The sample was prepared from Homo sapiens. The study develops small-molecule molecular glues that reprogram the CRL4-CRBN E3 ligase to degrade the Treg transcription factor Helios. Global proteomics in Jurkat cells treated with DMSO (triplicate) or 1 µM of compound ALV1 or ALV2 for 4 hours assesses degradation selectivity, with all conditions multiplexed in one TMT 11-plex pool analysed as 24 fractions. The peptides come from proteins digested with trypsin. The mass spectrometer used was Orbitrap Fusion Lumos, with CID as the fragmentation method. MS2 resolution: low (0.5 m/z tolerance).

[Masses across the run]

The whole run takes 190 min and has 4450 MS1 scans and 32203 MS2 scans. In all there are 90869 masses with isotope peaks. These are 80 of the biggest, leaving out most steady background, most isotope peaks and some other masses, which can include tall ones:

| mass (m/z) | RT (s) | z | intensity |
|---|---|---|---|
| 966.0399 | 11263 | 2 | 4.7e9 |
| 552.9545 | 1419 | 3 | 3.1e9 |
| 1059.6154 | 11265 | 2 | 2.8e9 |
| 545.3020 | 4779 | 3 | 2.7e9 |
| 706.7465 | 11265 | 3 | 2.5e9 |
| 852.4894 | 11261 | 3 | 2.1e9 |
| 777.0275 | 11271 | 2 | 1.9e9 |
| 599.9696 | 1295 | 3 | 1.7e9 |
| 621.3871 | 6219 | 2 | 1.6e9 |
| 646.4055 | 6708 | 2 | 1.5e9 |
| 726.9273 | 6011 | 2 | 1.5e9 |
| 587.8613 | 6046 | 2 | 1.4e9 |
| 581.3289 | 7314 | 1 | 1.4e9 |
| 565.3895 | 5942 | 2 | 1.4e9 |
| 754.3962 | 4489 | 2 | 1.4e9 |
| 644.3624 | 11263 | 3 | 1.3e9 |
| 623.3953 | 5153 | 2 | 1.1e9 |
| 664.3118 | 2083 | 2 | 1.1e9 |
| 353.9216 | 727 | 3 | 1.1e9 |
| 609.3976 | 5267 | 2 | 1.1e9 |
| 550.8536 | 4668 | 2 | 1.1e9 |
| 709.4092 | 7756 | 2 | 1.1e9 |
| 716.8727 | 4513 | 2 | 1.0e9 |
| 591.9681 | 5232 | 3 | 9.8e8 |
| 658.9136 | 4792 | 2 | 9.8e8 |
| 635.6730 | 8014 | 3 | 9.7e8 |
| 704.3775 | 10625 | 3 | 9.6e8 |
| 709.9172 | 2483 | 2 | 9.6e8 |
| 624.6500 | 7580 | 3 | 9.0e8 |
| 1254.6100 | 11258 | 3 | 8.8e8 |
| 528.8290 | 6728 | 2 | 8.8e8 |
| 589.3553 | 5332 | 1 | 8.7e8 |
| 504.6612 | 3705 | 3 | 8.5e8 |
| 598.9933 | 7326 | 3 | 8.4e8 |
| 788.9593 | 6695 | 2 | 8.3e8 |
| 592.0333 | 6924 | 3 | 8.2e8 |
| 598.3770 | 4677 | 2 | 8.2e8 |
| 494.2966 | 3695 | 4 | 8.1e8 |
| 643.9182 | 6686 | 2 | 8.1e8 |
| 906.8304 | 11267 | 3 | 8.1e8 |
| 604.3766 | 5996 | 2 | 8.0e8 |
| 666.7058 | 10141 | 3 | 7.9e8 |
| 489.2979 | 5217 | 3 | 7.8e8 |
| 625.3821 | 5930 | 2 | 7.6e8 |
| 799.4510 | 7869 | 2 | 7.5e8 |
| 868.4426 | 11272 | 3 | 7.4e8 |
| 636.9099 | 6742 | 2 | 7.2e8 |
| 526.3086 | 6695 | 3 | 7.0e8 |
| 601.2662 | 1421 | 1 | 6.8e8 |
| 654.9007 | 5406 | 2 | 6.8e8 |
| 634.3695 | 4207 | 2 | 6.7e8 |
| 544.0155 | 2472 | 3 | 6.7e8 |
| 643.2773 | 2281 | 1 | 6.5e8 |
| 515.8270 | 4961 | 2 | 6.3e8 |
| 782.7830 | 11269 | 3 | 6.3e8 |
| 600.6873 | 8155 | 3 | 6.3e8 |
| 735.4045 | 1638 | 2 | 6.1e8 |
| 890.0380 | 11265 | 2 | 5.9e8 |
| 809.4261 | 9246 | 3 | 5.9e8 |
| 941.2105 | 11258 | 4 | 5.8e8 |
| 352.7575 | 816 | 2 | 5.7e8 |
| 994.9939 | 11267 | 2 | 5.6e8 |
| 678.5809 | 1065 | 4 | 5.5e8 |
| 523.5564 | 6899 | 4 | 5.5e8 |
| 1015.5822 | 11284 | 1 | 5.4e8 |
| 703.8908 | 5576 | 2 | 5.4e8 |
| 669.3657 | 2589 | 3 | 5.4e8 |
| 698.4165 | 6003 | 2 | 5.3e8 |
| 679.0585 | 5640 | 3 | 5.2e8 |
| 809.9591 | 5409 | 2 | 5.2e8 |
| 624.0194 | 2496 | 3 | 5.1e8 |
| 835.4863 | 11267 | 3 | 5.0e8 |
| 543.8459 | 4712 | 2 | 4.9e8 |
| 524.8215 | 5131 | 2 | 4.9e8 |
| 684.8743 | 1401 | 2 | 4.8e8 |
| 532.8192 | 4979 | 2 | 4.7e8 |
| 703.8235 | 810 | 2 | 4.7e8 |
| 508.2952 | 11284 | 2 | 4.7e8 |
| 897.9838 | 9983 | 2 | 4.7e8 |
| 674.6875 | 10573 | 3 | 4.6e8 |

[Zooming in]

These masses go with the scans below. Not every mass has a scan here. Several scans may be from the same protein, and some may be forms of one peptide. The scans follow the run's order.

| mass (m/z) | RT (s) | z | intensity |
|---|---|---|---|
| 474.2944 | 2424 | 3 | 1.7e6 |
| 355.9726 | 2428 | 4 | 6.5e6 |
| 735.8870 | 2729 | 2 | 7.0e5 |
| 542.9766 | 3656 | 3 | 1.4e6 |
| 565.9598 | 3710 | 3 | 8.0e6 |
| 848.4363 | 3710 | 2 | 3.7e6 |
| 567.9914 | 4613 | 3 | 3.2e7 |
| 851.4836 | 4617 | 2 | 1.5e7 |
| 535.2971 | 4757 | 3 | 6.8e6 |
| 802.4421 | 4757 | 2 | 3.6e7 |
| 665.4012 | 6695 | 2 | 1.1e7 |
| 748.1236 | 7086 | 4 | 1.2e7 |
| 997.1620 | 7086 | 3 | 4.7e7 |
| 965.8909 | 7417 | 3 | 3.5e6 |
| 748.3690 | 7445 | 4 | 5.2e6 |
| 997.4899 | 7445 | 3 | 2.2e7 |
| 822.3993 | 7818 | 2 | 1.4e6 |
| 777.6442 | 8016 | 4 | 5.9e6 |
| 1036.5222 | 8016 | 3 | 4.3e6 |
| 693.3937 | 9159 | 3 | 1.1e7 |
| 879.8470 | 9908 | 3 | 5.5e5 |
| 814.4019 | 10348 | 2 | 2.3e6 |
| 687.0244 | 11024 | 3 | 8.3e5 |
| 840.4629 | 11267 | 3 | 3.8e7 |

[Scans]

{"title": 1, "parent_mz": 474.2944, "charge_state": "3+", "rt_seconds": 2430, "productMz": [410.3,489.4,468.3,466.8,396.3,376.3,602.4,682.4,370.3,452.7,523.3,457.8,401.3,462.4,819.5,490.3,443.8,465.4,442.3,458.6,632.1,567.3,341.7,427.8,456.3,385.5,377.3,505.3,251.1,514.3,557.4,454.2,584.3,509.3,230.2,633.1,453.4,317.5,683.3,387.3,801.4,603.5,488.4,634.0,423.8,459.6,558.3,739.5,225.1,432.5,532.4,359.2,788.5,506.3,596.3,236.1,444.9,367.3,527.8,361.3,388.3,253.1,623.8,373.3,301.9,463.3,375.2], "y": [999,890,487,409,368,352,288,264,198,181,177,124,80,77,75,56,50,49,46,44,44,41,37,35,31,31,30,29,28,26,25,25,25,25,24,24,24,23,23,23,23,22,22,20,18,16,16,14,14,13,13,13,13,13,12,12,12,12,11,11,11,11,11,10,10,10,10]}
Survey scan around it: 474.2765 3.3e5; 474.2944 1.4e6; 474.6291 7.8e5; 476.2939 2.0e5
Fragment ions:
- 410.3: b5 2+
- 489.4: y2
- 468.3: precursor-H2O 3+
- 466.8: b6 2+
- 376.3: y1
- 602.4: y3
- 682.4: b4
- 370.3: y4 2+
- 523.3: b7 2+
- 457.8: b6-H2O 2+
- 819.5: b5
- 490.3: y2 isotope
- 567.3: b3
- 341.7: b4 2+
- 427.8: y5 2+
- 377.3: y1 isotope
- 454.2: b2
- 683.3: b4 isotope
- 801.4: b5-H2O
- 603.5: y3 isotope
Likeliest peptide: [TMT6plex]-HSLDHLLK[TMT6plex] (prob. 0.99)

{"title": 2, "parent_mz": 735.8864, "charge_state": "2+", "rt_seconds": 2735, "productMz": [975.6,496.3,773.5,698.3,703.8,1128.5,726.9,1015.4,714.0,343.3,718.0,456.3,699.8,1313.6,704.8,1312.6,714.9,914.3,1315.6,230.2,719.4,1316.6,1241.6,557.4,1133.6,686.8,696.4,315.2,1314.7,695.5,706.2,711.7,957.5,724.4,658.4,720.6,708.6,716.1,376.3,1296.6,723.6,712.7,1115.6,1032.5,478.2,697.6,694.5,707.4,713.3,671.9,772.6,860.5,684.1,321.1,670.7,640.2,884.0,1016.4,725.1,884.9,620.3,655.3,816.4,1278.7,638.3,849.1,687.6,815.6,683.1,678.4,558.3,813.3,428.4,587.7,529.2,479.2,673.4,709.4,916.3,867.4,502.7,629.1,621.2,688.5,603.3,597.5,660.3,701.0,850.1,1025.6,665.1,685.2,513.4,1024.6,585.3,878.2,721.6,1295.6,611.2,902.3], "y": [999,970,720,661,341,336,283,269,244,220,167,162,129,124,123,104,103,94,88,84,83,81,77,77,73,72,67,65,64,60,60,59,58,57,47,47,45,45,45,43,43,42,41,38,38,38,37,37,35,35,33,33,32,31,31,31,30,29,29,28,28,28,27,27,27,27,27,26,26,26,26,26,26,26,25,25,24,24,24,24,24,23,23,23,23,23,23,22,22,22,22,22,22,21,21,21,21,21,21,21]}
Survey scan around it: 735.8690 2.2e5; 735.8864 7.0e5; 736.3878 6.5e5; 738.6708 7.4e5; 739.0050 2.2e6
Fragment ions:
- 975.6: b7
- 496.3: y4
- 773.5: b5
- 698.3: y6
- 1128.5: y10
- 726.9: precursor-H2O 2+
- 1015.4: y9
- 343.3: b1
- 456.3: b2
- 914.3: y8
- 557.4: b3
- 1133.6: b9
- 315.2: a1
- 957.5: b7-H2O
- 658.4: b4
- 1115.6: b9-H2O
- 1032.5: b8
- 478.2: y4-H2O
- 860.5: b6
- 321.1: y2-NH3
- 1016.4: y9 isotope
- 1278.7: b10-H2O
- 558.3: b3 isotope
- 813.3: y7
- 428.4: a2
- 611.2: y5
Likeliest peptide: [TMT6plex]-LITTDSDGTYR (prob. 0.99)

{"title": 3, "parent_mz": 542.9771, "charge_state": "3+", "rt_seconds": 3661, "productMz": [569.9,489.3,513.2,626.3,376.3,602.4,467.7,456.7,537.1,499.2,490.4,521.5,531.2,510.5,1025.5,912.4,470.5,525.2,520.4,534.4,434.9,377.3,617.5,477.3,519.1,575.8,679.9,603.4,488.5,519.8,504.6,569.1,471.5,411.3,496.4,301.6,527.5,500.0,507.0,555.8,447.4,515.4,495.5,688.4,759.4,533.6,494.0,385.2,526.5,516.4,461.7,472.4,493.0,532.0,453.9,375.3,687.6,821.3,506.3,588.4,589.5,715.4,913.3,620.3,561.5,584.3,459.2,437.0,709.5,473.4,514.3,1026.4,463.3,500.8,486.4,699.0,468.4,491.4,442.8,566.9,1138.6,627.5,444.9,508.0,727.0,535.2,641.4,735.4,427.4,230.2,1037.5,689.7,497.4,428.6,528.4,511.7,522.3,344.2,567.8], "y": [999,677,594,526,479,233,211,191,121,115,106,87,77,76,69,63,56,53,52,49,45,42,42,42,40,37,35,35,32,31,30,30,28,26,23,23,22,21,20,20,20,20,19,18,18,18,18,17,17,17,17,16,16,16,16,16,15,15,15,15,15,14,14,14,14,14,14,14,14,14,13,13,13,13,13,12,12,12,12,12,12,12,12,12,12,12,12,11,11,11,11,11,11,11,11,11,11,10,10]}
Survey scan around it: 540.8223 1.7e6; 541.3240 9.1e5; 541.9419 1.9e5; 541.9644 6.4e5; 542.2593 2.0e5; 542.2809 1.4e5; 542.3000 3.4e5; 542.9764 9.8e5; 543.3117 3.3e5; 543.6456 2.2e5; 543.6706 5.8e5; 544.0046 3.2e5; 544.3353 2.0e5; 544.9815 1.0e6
Fragment ions:
- 569.9: b7 2+
- 489.3: y2
- 513.2: b6 2+ or y6 2+
- 626.3: b8 2+
- 376.3: y1
- 602.4: y3
- 537.1: precursor-H2O 3+
- 490.4: y2 isotope
- 1025.5: b6
- 377.3: y1 isotope
- 617.5: b8-H2O 2+
- 1026.4: b6 isotope
Likeliest peptide: [TMT6plex]-EEDFQFILK[TMT6plex] (prob. 0.75) or other (prob. 0.25)

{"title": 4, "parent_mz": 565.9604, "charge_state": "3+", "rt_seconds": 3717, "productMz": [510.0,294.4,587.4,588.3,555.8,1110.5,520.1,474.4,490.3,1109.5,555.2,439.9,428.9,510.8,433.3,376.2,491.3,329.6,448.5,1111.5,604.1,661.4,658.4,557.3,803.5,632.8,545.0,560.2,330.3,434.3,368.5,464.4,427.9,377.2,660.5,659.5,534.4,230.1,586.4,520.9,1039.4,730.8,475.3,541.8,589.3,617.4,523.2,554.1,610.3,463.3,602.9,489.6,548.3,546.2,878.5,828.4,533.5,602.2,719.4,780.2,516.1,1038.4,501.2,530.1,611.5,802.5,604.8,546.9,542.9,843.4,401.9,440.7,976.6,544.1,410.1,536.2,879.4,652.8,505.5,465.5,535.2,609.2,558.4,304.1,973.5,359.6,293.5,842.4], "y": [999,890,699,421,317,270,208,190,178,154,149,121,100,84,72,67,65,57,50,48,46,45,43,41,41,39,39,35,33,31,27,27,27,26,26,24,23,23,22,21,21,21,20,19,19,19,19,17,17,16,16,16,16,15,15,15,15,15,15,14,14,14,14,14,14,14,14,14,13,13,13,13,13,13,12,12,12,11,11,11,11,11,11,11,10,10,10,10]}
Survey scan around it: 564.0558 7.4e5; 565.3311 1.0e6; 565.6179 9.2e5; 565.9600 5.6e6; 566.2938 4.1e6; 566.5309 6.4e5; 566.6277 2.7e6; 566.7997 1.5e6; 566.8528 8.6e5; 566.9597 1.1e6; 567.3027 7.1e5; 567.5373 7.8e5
Fragment ions:
- 294.4: y4 2+
- 587.4: y4
- 520.1: b6 2+
- 490.3: y3
- 1109.5: b7
- 555.2: b7 2+
- 439.9: b5 2+
- 433.3: y2
- 376.2: y1
- 491.3: y3 isotope
- 658.4: y5
- 659.5: y5 isotope
Likeliest peptide: [TMT6plex]-ILDM[Oxidation]C[Carbamidomethyl]C[Carbamidomethyl]APGGK[TMT6plex] (prob. 0.90)

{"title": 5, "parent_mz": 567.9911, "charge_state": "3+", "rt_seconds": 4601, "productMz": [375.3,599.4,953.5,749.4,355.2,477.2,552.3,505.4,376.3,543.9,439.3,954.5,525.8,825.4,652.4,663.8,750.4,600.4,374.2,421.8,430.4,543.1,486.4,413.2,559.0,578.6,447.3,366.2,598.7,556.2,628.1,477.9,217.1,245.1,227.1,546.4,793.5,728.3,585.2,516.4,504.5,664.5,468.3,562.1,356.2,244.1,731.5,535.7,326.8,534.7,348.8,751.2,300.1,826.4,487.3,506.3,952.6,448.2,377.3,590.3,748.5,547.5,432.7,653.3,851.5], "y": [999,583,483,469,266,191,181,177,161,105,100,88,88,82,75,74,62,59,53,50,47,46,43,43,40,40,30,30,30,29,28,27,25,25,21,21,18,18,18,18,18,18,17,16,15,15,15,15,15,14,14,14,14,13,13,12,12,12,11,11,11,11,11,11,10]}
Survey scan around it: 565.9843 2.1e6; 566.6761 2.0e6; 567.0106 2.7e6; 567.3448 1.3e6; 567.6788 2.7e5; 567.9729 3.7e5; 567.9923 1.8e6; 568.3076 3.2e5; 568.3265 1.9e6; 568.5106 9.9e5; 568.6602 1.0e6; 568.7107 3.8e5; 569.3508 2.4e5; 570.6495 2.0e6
Fragment ions:
- 375.3: y4 2+
- 599.4: b3 or b8 2+
- 953.5: b6
- 749.4: y4
- 477.2: b6 2+
- 552.3: y7 2+
- 505.4: y2
- 376.3: y1
- 439.3: y5 2+
- 954.5: b6 isotope
- 525.8: b7 2+
- 825.4: b5
- 652.4: y3
- 750.4: y4 isotope
- 430.4: y5-H2O 2+
- 486.4: b2
- 413.2: b5 2+
- 826.4: b5 isotope
- 487.3: b2 isotope
- 506.3: y2 isotope
- 377.3: y1 isotope
- 653.3: y3 isotope
Likeliest peptide: [TMT6plex]-QQLPEQPFEK[TMT6plex] (prob. 0.99)

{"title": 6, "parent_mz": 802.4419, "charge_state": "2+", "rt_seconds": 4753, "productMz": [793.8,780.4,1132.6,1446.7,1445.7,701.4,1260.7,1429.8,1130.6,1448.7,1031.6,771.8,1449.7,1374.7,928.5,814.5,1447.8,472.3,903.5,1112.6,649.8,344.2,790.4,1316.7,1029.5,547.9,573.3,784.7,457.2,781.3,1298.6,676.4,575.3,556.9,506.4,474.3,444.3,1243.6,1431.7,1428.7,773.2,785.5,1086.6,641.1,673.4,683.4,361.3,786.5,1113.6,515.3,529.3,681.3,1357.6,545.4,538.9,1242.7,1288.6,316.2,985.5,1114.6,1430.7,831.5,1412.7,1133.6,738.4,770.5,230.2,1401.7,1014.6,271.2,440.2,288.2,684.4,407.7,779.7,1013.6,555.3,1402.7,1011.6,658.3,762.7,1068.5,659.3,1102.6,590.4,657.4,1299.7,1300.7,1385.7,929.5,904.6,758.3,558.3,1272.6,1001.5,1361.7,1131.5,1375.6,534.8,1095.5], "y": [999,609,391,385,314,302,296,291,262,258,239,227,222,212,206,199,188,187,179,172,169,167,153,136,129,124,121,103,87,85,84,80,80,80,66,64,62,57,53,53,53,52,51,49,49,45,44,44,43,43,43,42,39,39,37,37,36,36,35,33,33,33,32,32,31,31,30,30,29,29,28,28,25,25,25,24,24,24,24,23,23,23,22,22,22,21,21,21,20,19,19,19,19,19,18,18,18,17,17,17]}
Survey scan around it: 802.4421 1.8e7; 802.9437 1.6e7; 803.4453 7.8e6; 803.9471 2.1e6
Fragment ions:
- 793.8: precursor-H2O 2+
- 1132.6: y9
- 701.4: b4
- 1260.7: y10
- 1429.8: b10
- 1130.6: b8
- 1031.6: y8
- 928.5: b6
- 814.5: b5
- 472.3: b2
- 903.5: y7
- 1112.6: b8-H2O
- 344.2: b1
- 790.4: y6
- 1316.7: b9
- 1029.5: b7
- 573.3: b3
- 457.2: y3-NH3
- 1298.6: b9-H2O
- 676.4: y5
- 575.3: y4
- 474.3: y3
- 444.3: a2
- 1243.6: y10-NH3
- 673.4: a4
- 683.4: b4-H2O
- 545.4: a3
- 1242.7: y10-H2O
- 1288.6: a9
- 316.2: a1
- 1430.7: b10 isotope
- 1412.7: b10-NH3
- 1133.6: y9 isotope
- 1014.6: y8-NH3
- 271.2: y2-NH3
- 288.2: y2
- 1013.6: y8-H2O
- 555.3: b3-H2O
- 1011.6: b7-H2O
- 658.3: y5-H2O
- 1102.6: a8
- 929.5: b6 isotope
- 904.6: y7 isotope
- 558.3: y4-NH3
- 1131.5: b8 isotope
Likeliest peptide: [TMT6plex]-NQTQLNTTWLR (prob. 0.99)

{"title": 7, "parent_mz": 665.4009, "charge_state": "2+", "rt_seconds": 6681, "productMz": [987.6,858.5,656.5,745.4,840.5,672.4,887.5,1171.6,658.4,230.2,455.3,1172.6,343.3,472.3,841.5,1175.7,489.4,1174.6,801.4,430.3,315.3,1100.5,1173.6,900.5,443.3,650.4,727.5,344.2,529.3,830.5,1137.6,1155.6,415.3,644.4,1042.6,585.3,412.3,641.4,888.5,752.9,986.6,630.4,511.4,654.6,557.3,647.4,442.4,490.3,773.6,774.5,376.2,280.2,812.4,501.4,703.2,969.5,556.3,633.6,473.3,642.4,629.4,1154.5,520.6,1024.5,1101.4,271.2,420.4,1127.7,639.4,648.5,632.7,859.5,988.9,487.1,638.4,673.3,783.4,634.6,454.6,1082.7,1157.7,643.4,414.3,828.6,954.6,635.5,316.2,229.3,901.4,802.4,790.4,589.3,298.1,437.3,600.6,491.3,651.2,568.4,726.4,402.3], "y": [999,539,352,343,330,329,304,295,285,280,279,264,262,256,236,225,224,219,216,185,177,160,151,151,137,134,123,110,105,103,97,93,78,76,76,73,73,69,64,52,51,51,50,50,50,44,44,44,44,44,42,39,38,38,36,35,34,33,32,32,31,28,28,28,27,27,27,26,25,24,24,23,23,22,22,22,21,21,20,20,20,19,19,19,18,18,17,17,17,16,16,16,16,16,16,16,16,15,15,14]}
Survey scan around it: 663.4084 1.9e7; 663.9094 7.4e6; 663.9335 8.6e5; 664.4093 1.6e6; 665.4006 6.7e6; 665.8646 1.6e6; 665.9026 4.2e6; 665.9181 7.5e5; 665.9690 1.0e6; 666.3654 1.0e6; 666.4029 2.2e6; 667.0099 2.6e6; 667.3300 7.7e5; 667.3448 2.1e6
Fragment ions:
- 987.6: y9
- 858.5: b6
- 656.5: precursor-H2O 2+
- 745.4: b5
- 840.5: b6-H2O
- 672.4: y6
- 658.4: b4
- 455.3: y4-NH3
- 343.3: b1
- 472.3: y4
- 801.4: y7
- 430.3: b2
- 315.3: a1
- 900.5: y8
- 727.5: b5-H2O
- 529.3: b3
- 830.5: a6
- 1137.6: b9-H2O
- 1155.6: b9
- 1042.6: b8
- 585.3: y5
- 412.3: b2-H2O
- 630.4: a4
- 511.4: b3-H2O
- 501.4: a3
- 969.5: y9-H2O
- 473.3: y4 isotope
- 1024.5: b8-H2O
- 271.2: y2-NH3
- 1127.7: a9
- 859.5: b6 isotope
- 673.3: y6 isotope
- 783.4: y7-H2O
- 901.4: y8 isotope
- 802.4: y7 isotope
Likeliest peptide: [TMT6plex]-ISVESIPSLR (prob. 0.99)

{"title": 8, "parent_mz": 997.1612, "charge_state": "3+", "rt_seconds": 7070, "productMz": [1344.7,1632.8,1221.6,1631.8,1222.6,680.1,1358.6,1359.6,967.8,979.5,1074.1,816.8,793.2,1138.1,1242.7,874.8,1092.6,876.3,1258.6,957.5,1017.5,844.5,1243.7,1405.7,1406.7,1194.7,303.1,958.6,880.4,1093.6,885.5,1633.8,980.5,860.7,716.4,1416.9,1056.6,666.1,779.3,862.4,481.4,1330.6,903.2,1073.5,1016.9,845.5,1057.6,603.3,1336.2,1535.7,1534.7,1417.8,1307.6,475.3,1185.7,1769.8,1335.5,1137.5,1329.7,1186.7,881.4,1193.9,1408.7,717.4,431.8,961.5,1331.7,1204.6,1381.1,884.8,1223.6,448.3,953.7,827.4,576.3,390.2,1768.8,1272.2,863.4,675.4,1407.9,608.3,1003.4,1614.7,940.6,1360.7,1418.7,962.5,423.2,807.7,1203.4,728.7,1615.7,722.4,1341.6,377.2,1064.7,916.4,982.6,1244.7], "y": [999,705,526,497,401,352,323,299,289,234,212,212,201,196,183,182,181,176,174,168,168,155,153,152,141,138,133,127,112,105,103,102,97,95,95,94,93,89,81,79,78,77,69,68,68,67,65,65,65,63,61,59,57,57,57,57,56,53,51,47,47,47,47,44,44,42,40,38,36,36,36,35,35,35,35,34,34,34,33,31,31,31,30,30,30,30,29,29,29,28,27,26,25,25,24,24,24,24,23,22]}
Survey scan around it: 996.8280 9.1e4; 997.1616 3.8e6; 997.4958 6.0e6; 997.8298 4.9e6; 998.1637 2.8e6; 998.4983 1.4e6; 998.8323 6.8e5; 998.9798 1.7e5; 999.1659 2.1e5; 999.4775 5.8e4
Fragment ions:
- 1221.6: b9
- 1631.8: y14
- 1222.6: b9 isotope
- 680.1: b10 2+
- 1358.6: b10
- 1359.6: b10 isotope
- 967.8: b15 2+
- 979.5: b7
- 816.8: y14 2+
- 793.2: b12 2+
- 1242.7: y11
- 874.8: b13 2+
- 1092.6: b8
- 1258.6: b20 2+
- 957.5: y8
- 844.5: y7
- 1243.7: y11 isotope
- 1405.7: y12
- 1406.7: y12 isotope
- 303.1: y2
- 958.6: y8 isotope
- 880.4: b6
- 1093.6: b8 isotope
- 980.5: b7 isotope
- 716.4: y6
- 1056.6: y9
- 779.3: b5
- 862.4: b6-H2O
- 1073.5: b17 2+
- 845.5: y7 isotope
- 1057.6: y9 isotope
- 603.3: y5
- 1535.7: y13 isotope
- 1534.7: y13
- 475.3: y4
- 1185.7: y10
- 1137.5: b18 2+
- 1186.7: y10 isotope
- 881.4: b6 isotope
- 717.4: y6 isotope
- 961.5: b7-H2O
- 1204.6: b9-NH3
- 448.3: b2
- 827.4: y7-NH3
- 1768.8: y15
- 608.3: b3
- 722.4: b4
- 1341.6: b10-NH3
- 377.2: b1
Likeliest peptide: [TMT6plex]-FAC[Carbamidomethyl]NGTVIEHPEYGEVIQLQGDQR (prob. 0.99)

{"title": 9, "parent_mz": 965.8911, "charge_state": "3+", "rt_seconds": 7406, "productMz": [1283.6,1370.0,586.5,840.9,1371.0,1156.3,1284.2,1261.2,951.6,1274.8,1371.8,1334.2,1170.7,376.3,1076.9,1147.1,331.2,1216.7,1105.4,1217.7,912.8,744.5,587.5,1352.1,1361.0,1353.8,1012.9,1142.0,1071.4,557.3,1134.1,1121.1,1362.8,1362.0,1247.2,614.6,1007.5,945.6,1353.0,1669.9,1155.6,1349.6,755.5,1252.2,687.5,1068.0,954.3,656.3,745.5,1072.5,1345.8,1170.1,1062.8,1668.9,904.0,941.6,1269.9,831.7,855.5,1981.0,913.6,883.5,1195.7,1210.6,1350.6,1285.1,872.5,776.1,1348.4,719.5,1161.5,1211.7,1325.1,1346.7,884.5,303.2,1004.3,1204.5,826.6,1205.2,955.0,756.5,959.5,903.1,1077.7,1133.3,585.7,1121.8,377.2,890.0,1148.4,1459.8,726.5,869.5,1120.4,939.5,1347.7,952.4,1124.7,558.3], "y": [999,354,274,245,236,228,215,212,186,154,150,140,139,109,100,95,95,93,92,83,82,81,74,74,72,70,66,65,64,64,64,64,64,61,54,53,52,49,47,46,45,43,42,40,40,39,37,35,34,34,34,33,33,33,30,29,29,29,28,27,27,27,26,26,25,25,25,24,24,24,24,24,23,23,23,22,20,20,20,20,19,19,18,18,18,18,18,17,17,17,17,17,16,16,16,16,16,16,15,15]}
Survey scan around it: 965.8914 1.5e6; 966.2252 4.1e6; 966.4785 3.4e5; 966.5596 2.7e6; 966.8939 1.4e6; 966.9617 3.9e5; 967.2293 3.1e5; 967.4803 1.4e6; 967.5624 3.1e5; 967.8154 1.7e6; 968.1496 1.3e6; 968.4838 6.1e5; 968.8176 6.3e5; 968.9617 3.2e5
Fragment ions:
- 1283.6: y22 2+
- 586.5: y3
- 840.9: b13 2+
- 376.3: y1
- 1076.9: b18 2+
- 1147.1: b20-NH3 2+ or b20-H2O 2+
- 331.2: b1
- 1216.7: y10
- 1105.4: b19 2+
- 1217.7: y10 isotope
- 912.8: b15 2+
- 744.5: y5
- 587.5: y3 isotope
- 1071.4: y18 2+
- 557.3: b3
- 1155.6: b20 2+
- 755.5: b5
- 687.5: y4
- 656.3: b4
- 745.5: y5 isotope
- 1345.8: y11
- 1668.9: y14
- 941.6: y7-H2O
- 883.5: b6
- 1210.6: b9-NH3
- 872.5: y6
- 776.1: b12 2+
- 719.5: b11 2+
- 1211.7: b9-NH3 isotope
- 1346.7: y11 isotope
- 303.2: a1
- 756.5: b5 isotope
- 959.5: y7
- 377.2: y1 isotope
- 558.3: b3 isotope
Likeliest peptide: [TMT6plex]-TPEVVQSTRPIIEGSISQGTPIK[TMT6plex] (prob. 0.99)

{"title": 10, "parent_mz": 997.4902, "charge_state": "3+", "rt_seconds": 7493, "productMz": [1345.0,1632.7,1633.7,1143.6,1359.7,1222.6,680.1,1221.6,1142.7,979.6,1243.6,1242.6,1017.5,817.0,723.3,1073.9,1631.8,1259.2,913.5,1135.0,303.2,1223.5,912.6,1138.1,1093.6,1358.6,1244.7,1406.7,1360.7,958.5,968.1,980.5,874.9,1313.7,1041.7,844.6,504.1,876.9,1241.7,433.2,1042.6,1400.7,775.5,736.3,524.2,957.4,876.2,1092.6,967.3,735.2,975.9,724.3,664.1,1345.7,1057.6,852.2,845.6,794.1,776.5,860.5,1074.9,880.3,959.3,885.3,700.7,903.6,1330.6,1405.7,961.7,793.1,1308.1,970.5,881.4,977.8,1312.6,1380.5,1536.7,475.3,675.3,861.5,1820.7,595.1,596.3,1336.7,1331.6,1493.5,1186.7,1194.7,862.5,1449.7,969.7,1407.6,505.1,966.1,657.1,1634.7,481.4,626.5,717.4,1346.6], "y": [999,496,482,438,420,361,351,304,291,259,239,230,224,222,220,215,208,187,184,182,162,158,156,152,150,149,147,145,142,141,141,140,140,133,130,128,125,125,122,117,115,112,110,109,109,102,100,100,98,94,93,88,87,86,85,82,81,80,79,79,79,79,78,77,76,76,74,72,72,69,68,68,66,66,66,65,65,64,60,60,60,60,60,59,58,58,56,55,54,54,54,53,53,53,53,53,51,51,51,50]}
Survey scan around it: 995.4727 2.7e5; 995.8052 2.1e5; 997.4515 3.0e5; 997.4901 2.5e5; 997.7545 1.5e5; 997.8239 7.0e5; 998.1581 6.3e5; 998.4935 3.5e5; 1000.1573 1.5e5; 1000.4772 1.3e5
Against scan 8, the neutral mass is about 0.99 Da heavier. Shared peaks include that scan's b15 2+, b17 2+, y2, y4, y8, y11, y12 and y14.
Fragment ions:
- 1345.0: b22 2+
- 1359.7: b10
- 1222.6: b9
- 680.1: b10 2+
- 1242.6: y11
- 1017.5: b16 2+
- 723.3: b4
- 1073.9: b17 2+
- 1631.8: y14
- 1135.0: y20 2+
- 303.2: y2
- 1223.5: b9 isotope
- 1138.1: b18 2+
- 1093.6: b8
- 1360.7: b10 isotope
- 968.1: b15 2+
- 874.9: b13 2+
- 957.4: y8
- 724.3: b4 isotope
- 903.6: b14 2+
- 1405.7: y12
- 1308.1: y23 2+
- 475.3: y4
Likeliest peptide: [TMT6plex]-FAC[Carbamidomethyl]N[Deamidated]GTVIEHPEYGEVIQLQGDQR (prob. 0.85) or [TMT6plex]-FAC[Carbamidomethyl]NGTVIEHPEYGEVIQ[Deamidated]LQGDQR (prob. 0.05)
The site of the modification is ambiguous.

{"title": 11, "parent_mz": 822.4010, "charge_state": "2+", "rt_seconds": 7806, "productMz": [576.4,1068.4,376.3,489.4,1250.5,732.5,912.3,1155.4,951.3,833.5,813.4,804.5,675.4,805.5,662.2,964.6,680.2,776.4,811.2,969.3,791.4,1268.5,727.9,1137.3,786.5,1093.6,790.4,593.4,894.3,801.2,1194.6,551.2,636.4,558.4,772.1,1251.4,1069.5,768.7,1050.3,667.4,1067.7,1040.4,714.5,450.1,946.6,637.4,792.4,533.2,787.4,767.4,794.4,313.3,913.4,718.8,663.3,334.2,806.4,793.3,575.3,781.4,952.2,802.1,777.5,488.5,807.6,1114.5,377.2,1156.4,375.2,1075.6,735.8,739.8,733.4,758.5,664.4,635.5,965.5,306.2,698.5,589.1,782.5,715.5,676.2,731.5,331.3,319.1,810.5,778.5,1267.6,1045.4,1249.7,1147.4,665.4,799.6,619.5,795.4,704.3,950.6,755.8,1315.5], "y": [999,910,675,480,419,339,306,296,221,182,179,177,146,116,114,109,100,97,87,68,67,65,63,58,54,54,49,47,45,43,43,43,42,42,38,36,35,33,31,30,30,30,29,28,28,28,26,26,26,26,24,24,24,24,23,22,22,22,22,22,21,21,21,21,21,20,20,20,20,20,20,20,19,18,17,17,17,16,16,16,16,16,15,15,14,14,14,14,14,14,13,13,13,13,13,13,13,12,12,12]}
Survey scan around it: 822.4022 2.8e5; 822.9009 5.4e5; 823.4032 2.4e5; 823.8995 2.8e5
Fragment ions:
- 576.4: y3
- 1068.4: b9
- 376.3: y1
- 489.4: y2
- 1250.5: b11-H2O
- 732.5: y5
- 912.3: b7
- 1155.4: b10
- 951.3: b8-H2O
- 833.5: y6
- 813.4: precursor-H2O 2+
- 675.4: y4
- 662.2: b5-H2O
- 964.6: y7
- 680.2: b5
- 811.2: b6
- 969.3: b8
- 1268.5: b11
- 1137.3: b10-H2O
- 1093.6: y8
- 894.3: b7-H2O
- 1194.6: y9
- 551.2: b4
- 558.4: y3-H2O
- 1251.4: b11-H2O isotope
- 1069.5: b9 isotope
- 1050.3: b9-H2O
- 714.5: y5-H2O
- 450.1: b3
- 946.6: y7-H2O
- 533.2: b4-H2O
- 913.4: b7 isotope
- 663.3: b5-H2O isotope
- 952.2: b8-H2O isotope
- 377.2: y1 isotope
- 1156.4: b10 isotope
- 733.4: y5 isotope
- 965.5: y7 isotope
Likeliest peptide: [Acetyl]-MEM[Oxidation]TEMTGVSLK[TMT6plex] (prob. 0.50) or [Acetyl]-M[Oxidation]EMTEMTGVSLK[TMT6plex] (prob. 0.45)
The site of the modification is ambiguous.

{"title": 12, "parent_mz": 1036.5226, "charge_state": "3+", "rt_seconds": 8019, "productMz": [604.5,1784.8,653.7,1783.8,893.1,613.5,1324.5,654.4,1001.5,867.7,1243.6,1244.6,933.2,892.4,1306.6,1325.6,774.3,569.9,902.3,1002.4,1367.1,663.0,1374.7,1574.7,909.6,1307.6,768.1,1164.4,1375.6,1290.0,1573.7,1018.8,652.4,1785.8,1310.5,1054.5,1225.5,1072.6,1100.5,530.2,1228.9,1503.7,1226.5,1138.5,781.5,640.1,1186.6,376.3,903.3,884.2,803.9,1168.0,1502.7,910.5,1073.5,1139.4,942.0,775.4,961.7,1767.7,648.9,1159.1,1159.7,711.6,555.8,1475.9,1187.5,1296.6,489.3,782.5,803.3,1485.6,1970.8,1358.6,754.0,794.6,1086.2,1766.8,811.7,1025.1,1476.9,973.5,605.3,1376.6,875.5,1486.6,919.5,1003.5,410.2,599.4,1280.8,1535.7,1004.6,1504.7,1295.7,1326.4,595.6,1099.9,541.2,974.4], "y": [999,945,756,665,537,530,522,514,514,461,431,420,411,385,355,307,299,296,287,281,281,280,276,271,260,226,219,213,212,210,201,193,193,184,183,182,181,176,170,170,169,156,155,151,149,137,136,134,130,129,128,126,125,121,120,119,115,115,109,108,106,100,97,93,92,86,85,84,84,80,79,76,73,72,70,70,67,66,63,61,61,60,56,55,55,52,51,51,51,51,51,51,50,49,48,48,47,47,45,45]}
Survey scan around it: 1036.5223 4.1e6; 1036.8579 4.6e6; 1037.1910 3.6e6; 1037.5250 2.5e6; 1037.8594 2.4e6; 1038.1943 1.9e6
Fragment ions:
- 1783.8: y13
- 613.5: b9 2+
- 1324.5: b10
- 1001.5: b7
- 867.7: b14 2+
- 1243.6: y8
- 1244.6: y8 isotope
- 933.2: b15 2+
- 892.4: y13 2+
- 1306.6: b10-H2O
- 1325.6: b10 isotope
- 774.3: b5
- 569.9: b8 2+
- 902.3: b6
- 1002.4: b7 isotope
- 1367.1: b22 2+
- 663.0: b10 2+
- 1374.7: y9
- 909.6: y5
- 768.1: b12 2+
- 1164.4: b19 2+
- 1375.6: y9 isotope
- 1290.0: y20 2+
- 1573.7: y11
- 1018.8: b17 2+
- 652.4: y3
- 1310.5: b21 2+
- 1054.5: y16 2+ or y6-H2O
- 1225.5: b9
- 1072.6: y6
- 1100.5: b18 2+
- 530.2: b3
- 1228.9: b20 2+
- 1138.5: b8
- 781.5: y4
- 1186.6: y7
- 376.3: y1
- 903.3: b6 isotope
- 1168.0: y18 2+
- 1502.7: y10
- 910.5: y5 isotope
- 1073.5: y6 isotope
- 1139.4: b8 isotope
- 942.0: y14 2+
- 775.4: b5 isotope
- 961.7: b16 2+
- 1159.1: y18-NH3 2+ or y18-H2O 2+
- 711.6: b11 2+
- 1187.5: y7 isotope
- 1296.6: a10
- 489.3: y2
- 782.5: y4 isotope
- 803.3: b13 2+
- 1485.6: y10-NH3
- 794.6: b13-H2O 2+
- 1766.8: y13-NH3
- 973.5: a7
- 1486.6: y10-NH3 isotope
Likeliest peptide: [TMT6plex]-GQDEDQVHSVPIAQMGNYQEYLK[TMT6plex] (prob. 0.99)

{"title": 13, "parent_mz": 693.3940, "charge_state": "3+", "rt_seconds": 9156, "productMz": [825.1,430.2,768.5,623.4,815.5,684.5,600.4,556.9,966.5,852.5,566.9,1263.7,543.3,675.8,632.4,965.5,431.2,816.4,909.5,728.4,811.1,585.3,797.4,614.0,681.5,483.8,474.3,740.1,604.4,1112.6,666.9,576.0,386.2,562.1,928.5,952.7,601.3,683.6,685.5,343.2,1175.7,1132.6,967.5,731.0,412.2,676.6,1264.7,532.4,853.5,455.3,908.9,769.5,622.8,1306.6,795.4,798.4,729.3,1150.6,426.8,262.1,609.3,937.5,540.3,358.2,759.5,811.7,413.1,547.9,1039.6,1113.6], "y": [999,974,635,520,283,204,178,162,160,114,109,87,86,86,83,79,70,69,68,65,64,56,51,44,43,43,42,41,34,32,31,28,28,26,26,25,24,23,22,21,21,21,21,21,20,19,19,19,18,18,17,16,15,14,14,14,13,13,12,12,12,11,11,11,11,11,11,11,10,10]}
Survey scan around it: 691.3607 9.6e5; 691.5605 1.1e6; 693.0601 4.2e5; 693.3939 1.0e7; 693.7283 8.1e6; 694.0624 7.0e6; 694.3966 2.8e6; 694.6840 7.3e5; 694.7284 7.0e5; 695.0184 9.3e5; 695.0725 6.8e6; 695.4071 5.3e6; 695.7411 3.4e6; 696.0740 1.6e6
Fragment ions:
- 825.1: b15 2+
- 430.2: y4
- 768.5: b14 2+
- 623.4: b11-H2O 2+
- 815.5: y8
- 684.5: b4
- 600.4: y6
- 556.9: y11 2+
- 966.5: b8
- 852.5: b6
- 566.9: b10-H2O 2+
- 1263.7: b11
- 543.3: y5
- 675.8: b12 2+
- 632.4: b11 2+
- 431.2: y4 isotope
- 816.4: y8 isotope
- 909.5: b7
- 728.4: y7
- 585.3: y12 2+
- 797.4: y8-H2O
- 614.0: y13 2+
- 474.3: b2
- 740.1: b13 2+
- 1112.6: y11
- 666.9: b12-H2O 2+
- 576.0: b10 2+
- 928.5: y9
- 952.7: b18 2+
- 601.3: y6 isotope
- 685.5: b4 isotope
- 343.2: b1
- 1132.6: b10-H2O
- 967.5: b8 isotope
- 731.0: b13-H2O 2+
- 1264.7: b11 isotope
- 853.5: b6 isotope
- 798.4: y8-H2O isotope
- 729.3: y7 isotope
- 1150.6: b10
- 1113.6: y11 isotope
Likeliest peptide: [TMT6plex]-IMPLPAGGPSISQGLPASR (prob. 0.99)

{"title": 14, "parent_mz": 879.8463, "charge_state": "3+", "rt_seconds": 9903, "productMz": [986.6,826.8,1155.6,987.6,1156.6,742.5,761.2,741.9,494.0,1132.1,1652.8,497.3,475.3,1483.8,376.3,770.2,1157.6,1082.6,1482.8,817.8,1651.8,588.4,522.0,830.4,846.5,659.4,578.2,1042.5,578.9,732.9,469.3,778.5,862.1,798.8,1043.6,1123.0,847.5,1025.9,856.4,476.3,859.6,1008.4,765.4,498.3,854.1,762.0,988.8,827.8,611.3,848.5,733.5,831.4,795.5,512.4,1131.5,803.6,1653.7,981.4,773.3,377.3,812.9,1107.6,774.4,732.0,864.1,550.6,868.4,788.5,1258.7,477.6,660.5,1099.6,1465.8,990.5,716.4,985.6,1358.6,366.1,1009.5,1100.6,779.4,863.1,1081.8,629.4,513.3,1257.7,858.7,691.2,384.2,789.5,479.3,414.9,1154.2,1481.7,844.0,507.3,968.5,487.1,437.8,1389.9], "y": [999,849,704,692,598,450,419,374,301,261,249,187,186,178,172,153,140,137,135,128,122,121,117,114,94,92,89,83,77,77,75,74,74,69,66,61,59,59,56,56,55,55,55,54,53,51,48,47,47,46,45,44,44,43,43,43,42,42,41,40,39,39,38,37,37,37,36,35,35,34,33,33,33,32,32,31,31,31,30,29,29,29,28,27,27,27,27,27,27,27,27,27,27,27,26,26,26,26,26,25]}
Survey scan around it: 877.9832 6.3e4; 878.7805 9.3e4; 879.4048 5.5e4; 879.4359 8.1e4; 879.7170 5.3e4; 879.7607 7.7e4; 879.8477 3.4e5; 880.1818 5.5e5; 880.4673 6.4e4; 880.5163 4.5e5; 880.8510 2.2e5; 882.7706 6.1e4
Fragment ions:
- 986.6: y7
- 826.8: b15 2+
- 1155.6: b10
- 987.6: y7 isotope
- 1156.6: y9
- 761.2: b14-H2O 2+
- 741.9: y12 2+ or b13 2+
- 494.0: y7 2+
- 475.3: y2
- 376.3: y1
- 770.2: b14 2+
- 1157.6: y9 isotope
- 1082.6: y8-NH3 or b20 2+
- 1482.8: y12
- 1651.8: b15
- 588.4: y3
- 522.0: b9 2+
- 846.5: a7
- 659.4: y4
- 1042.5: b9
- 469.3: b3-H2O
- 1043.6: b9 isotope
- 856.4: b7-H2O
- 476.3: y2 isotope
- 377.3: y1 isotope
- 788.5: y5
- 660.5: y4 isotope
- 1099.6: y8
- 716.4: b5
- 1100.6: y8 isotope
- 1257.7: y10
- 1481.7: b13
- 968.5: y7-H2O
Likeliest peptide: [TMT6plex]-GSITQGTPALPQTGIPTEALVK[TMT6plex] (prob. 0.99)

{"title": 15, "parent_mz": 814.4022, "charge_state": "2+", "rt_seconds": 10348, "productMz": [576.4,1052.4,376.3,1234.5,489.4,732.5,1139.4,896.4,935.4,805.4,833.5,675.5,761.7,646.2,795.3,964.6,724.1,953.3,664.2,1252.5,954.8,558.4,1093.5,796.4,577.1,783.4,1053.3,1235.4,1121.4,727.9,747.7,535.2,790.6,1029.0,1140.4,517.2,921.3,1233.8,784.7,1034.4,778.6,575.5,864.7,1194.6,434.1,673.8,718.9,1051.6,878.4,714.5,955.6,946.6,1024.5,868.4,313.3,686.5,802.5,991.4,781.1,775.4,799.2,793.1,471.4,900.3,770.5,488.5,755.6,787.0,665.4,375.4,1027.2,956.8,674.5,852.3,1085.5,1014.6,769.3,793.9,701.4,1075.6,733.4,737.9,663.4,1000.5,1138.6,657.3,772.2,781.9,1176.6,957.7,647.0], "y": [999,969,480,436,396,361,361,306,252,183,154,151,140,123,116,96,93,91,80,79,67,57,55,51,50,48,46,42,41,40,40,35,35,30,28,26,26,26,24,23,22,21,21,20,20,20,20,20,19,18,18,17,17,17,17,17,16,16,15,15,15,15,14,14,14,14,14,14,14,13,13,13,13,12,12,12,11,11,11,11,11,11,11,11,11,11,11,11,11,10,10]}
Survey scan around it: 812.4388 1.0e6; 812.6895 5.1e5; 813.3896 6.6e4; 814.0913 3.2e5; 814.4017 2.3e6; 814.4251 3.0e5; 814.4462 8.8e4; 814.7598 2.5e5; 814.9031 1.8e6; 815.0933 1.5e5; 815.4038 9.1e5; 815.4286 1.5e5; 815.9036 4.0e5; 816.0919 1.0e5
Fragment ions:
- 576.4: y3
- 1052.4: b9
- 376.3: y1
- 1234.5: b11-H2O
- 489.4: y2
- 732.5: y5
- 1139.4: b10
- 896.4: b7
- 935.4: b8-H2O
- 805.4: precursor-H2O 2+
- 833.5: y6
- 675.5: y4
- 646.2: b5-H2O
- 795.3: b6
- 964.6: y7
- 953.3: b8
- 664.2: b5
- 1252.5: b11
- 558.4: y3-H2O
- 1093.5: y8
- 796.4: b6 isotope
- 1053.3: b9 isotope
- 1235.4: b11-H2O isotope
- 1121.4: b10-H2O
- 727.9: y11 2+
- 535.2: b4
- 1140.4: b10 isotope
- 517.2: b4-H2O
- 1034.4: b9-H2O
- 1194.6: y9
- 434.1: b3
- 665.4: b5 isotope
- 733.4: y5 isotope
Likeliest peptide: [Acetyl]-MEMTEMTGVSLK[TMT6plex] (prob. 0.99)

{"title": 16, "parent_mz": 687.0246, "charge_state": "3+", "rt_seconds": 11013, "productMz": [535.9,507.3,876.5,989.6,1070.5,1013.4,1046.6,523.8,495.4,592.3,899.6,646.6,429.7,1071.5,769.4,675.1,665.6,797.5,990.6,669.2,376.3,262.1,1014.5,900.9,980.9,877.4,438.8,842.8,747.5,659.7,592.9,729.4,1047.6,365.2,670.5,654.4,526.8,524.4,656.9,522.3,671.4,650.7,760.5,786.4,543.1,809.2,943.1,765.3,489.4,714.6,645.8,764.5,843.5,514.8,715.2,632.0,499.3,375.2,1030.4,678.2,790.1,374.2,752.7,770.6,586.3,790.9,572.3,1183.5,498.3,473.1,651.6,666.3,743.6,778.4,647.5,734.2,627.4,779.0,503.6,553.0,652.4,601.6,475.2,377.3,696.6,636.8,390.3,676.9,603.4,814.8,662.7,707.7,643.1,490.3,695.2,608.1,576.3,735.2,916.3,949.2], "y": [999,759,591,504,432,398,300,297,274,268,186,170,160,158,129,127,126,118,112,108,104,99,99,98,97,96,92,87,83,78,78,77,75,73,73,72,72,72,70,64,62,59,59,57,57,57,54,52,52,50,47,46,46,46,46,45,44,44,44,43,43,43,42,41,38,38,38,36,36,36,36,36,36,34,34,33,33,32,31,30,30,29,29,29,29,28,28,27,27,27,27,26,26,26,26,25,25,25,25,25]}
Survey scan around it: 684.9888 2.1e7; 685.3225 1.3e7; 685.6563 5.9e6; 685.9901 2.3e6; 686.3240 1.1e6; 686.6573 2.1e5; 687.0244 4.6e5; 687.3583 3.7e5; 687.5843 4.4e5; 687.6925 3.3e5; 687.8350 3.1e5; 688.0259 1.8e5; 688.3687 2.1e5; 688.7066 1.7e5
Fragment ions:
- 535.9: y9 2+
- 507.3: y8 2+
- 876.5: b6
- 989.6: b7
- 1070.5: y9
- 1013.4: y8
- 1046.6: b8
- 523.8: b8 2+
- 495.4: b7 2+
- 592.3: y10 2+
- 899.6: b14 2+
- 1071.5: y9 isotope
- 769.4: y6
- 990.6: b7 isotope
- 262.1: y2
- 1014.5: y8 isotope
- 877.4: b6 isotope
- 438.8: b6 2+
- 842.8: b13 2+
- 747.5: b5
- 729.4: b5-H2O
- 1047.6: b8 isotope
- 522.3: y4
- 499.3: b3
- 375.2: y3
- 770.6: y6 isotope
- 1183.5: y10
- 916.3: y7
Likeliest peptide: [TMT6plex]-VGLFTEIGPM[Oxidation]SC[Carbamidomethyl]FISR (prob. 0.99)

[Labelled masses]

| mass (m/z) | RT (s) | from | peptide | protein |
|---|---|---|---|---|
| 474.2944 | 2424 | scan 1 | [TMT6plex]-HSLDHLLK[TMT6plex] | EXOSC10 |
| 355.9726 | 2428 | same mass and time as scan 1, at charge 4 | [TMT6plex]-HSLDHLLK[TMT6plex] | EXOSC10 |
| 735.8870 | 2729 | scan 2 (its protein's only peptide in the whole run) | [TMT6plex]-LITTDSDGTYR | KIAA1549 (rests on one peptide) |
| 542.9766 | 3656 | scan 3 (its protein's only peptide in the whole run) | [TMT6plex]-EEDFQFILK[TMT6plex] (uncertain) | HID1, if the peptide is right (rests on one peptide) |
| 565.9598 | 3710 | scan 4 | [TMT6plex]-ILDM[Oxidation]C[Carbamidomethyl]C[Carbamidomethyl]APGGK[TMT6plex] | NOP2 |
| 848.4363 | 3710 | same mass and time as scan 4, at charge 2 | [TMT6plex]-ILDM[Oxidation]C[Carbamidomethyl]C[Carbamidomethyl]APGGK[TMT6plex] | NOP2 |
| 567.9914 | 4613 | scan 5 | [TMT6plex]-QQLPEQPFEK[TMT6plex] | NOP2 |
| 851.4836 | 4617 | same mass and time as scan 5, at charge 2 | [TMT6plex]-QQLPEQPFEK[TMT6plex] | NOP2 |
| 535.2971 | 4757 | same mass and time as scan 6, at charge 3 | [TMT6plex]-NQTQLNTTWLR | PUS7 |
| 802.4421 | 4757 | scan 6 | [TMT6plex]-NQTQLNTTWLR | PUS7 |
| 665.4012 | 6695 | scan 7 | [TMT6plex]-ISVESIPSLR | NCOR1 |
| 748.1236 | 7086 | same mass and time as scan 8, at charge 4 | [TMT6plex]-FAC[Carbamidomethyl]NGTVIEHPEYGEVIQLQGDQR | EIF1B (or a close relative) |
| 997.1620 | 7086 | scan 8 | [TMT6plex]-FAC[Carbamidomethyl]NGTVIEHPEYGEVIQLQGDQR | EIF1B (or a close relative) |
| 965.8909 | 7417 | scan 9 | [TMT6plex]-TPEVVQSTRPIIEGSISQGTPIK[TMT6plex] | NCOR1 |
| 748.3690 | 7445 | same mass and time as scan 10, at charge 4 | [TMT6plex]-FAC[Carbamidomethyl]N[Deamidated]GTVIEHPEYGEVIQLQGDQR (site uncertain) | EIF1B (or a close relative) |
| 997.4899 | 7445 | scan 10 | [TMT6plex]-FAC[Carbamidomethyl]N[Deamidated]GTVIEHPEYGEVIQLQGDQR (site uncertain) | EIF1B (or a close relative) |
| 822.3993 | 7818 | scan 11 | [Acetyl]-MEM[Oxidation]TEMTGVSLK[TMT6plex] (site uncertain) | PUS7 |
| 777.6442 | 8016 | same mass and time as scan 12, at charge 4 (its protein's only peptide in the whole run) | [TMT6plex]-GQDEDQVHSVPIAQMGNYQEYLK[TMT6plex] | INTS6 (rests on one peptide) |
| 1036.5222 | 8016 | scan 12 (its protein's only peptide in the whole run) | [TMT6plex]-GQDEDQVHSVPIAQMGNYQEYLK[TMT6plex] | INTS6 (rests on one peptide) |
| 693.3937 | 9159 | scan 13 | [TMT6plex]-IMPLPAGGPSISQGLPASR | NCOR1 |
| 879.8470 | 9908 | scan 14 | [TMT6plex]-GSITQGTPALPQTGIPTEALVK[TMT6plex] | NCOR1 |
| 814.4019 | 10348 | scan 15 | [Acetyl]-MEMTEMTGVSLK[TMT6plex] | PUS7 |
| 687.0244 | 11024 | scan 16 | [TMT6plex]-VGLFTEIGPM[Oxidation]SC[Carbamidomethyl]FISR | POLR2G |
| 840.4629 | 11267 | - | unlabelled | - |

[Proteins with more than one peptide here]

- Scans 4 and 5: 2 peptides of 28S rRNA (cytosine(4447)-C(5))-methyltransferase (NOP2, P46087). These scans cover residues 388-398 and 758-767 of its 812 residues.
- Scans 6, 11 and 15: 2 peptides of Pseudouridylate synthase 7 homolog (PUS7, Q96PZ0). These scans cover residues 1-12 and 651-661 of its 661 residues.
- Scans 7, 9, 13 and 14: 4 peptides of Nuclear receptor corepressor 1 (NCOR1, O75376). These scans cover residues 1153-1184, 1367-1389 and 1795-1813 of its 2440 residues.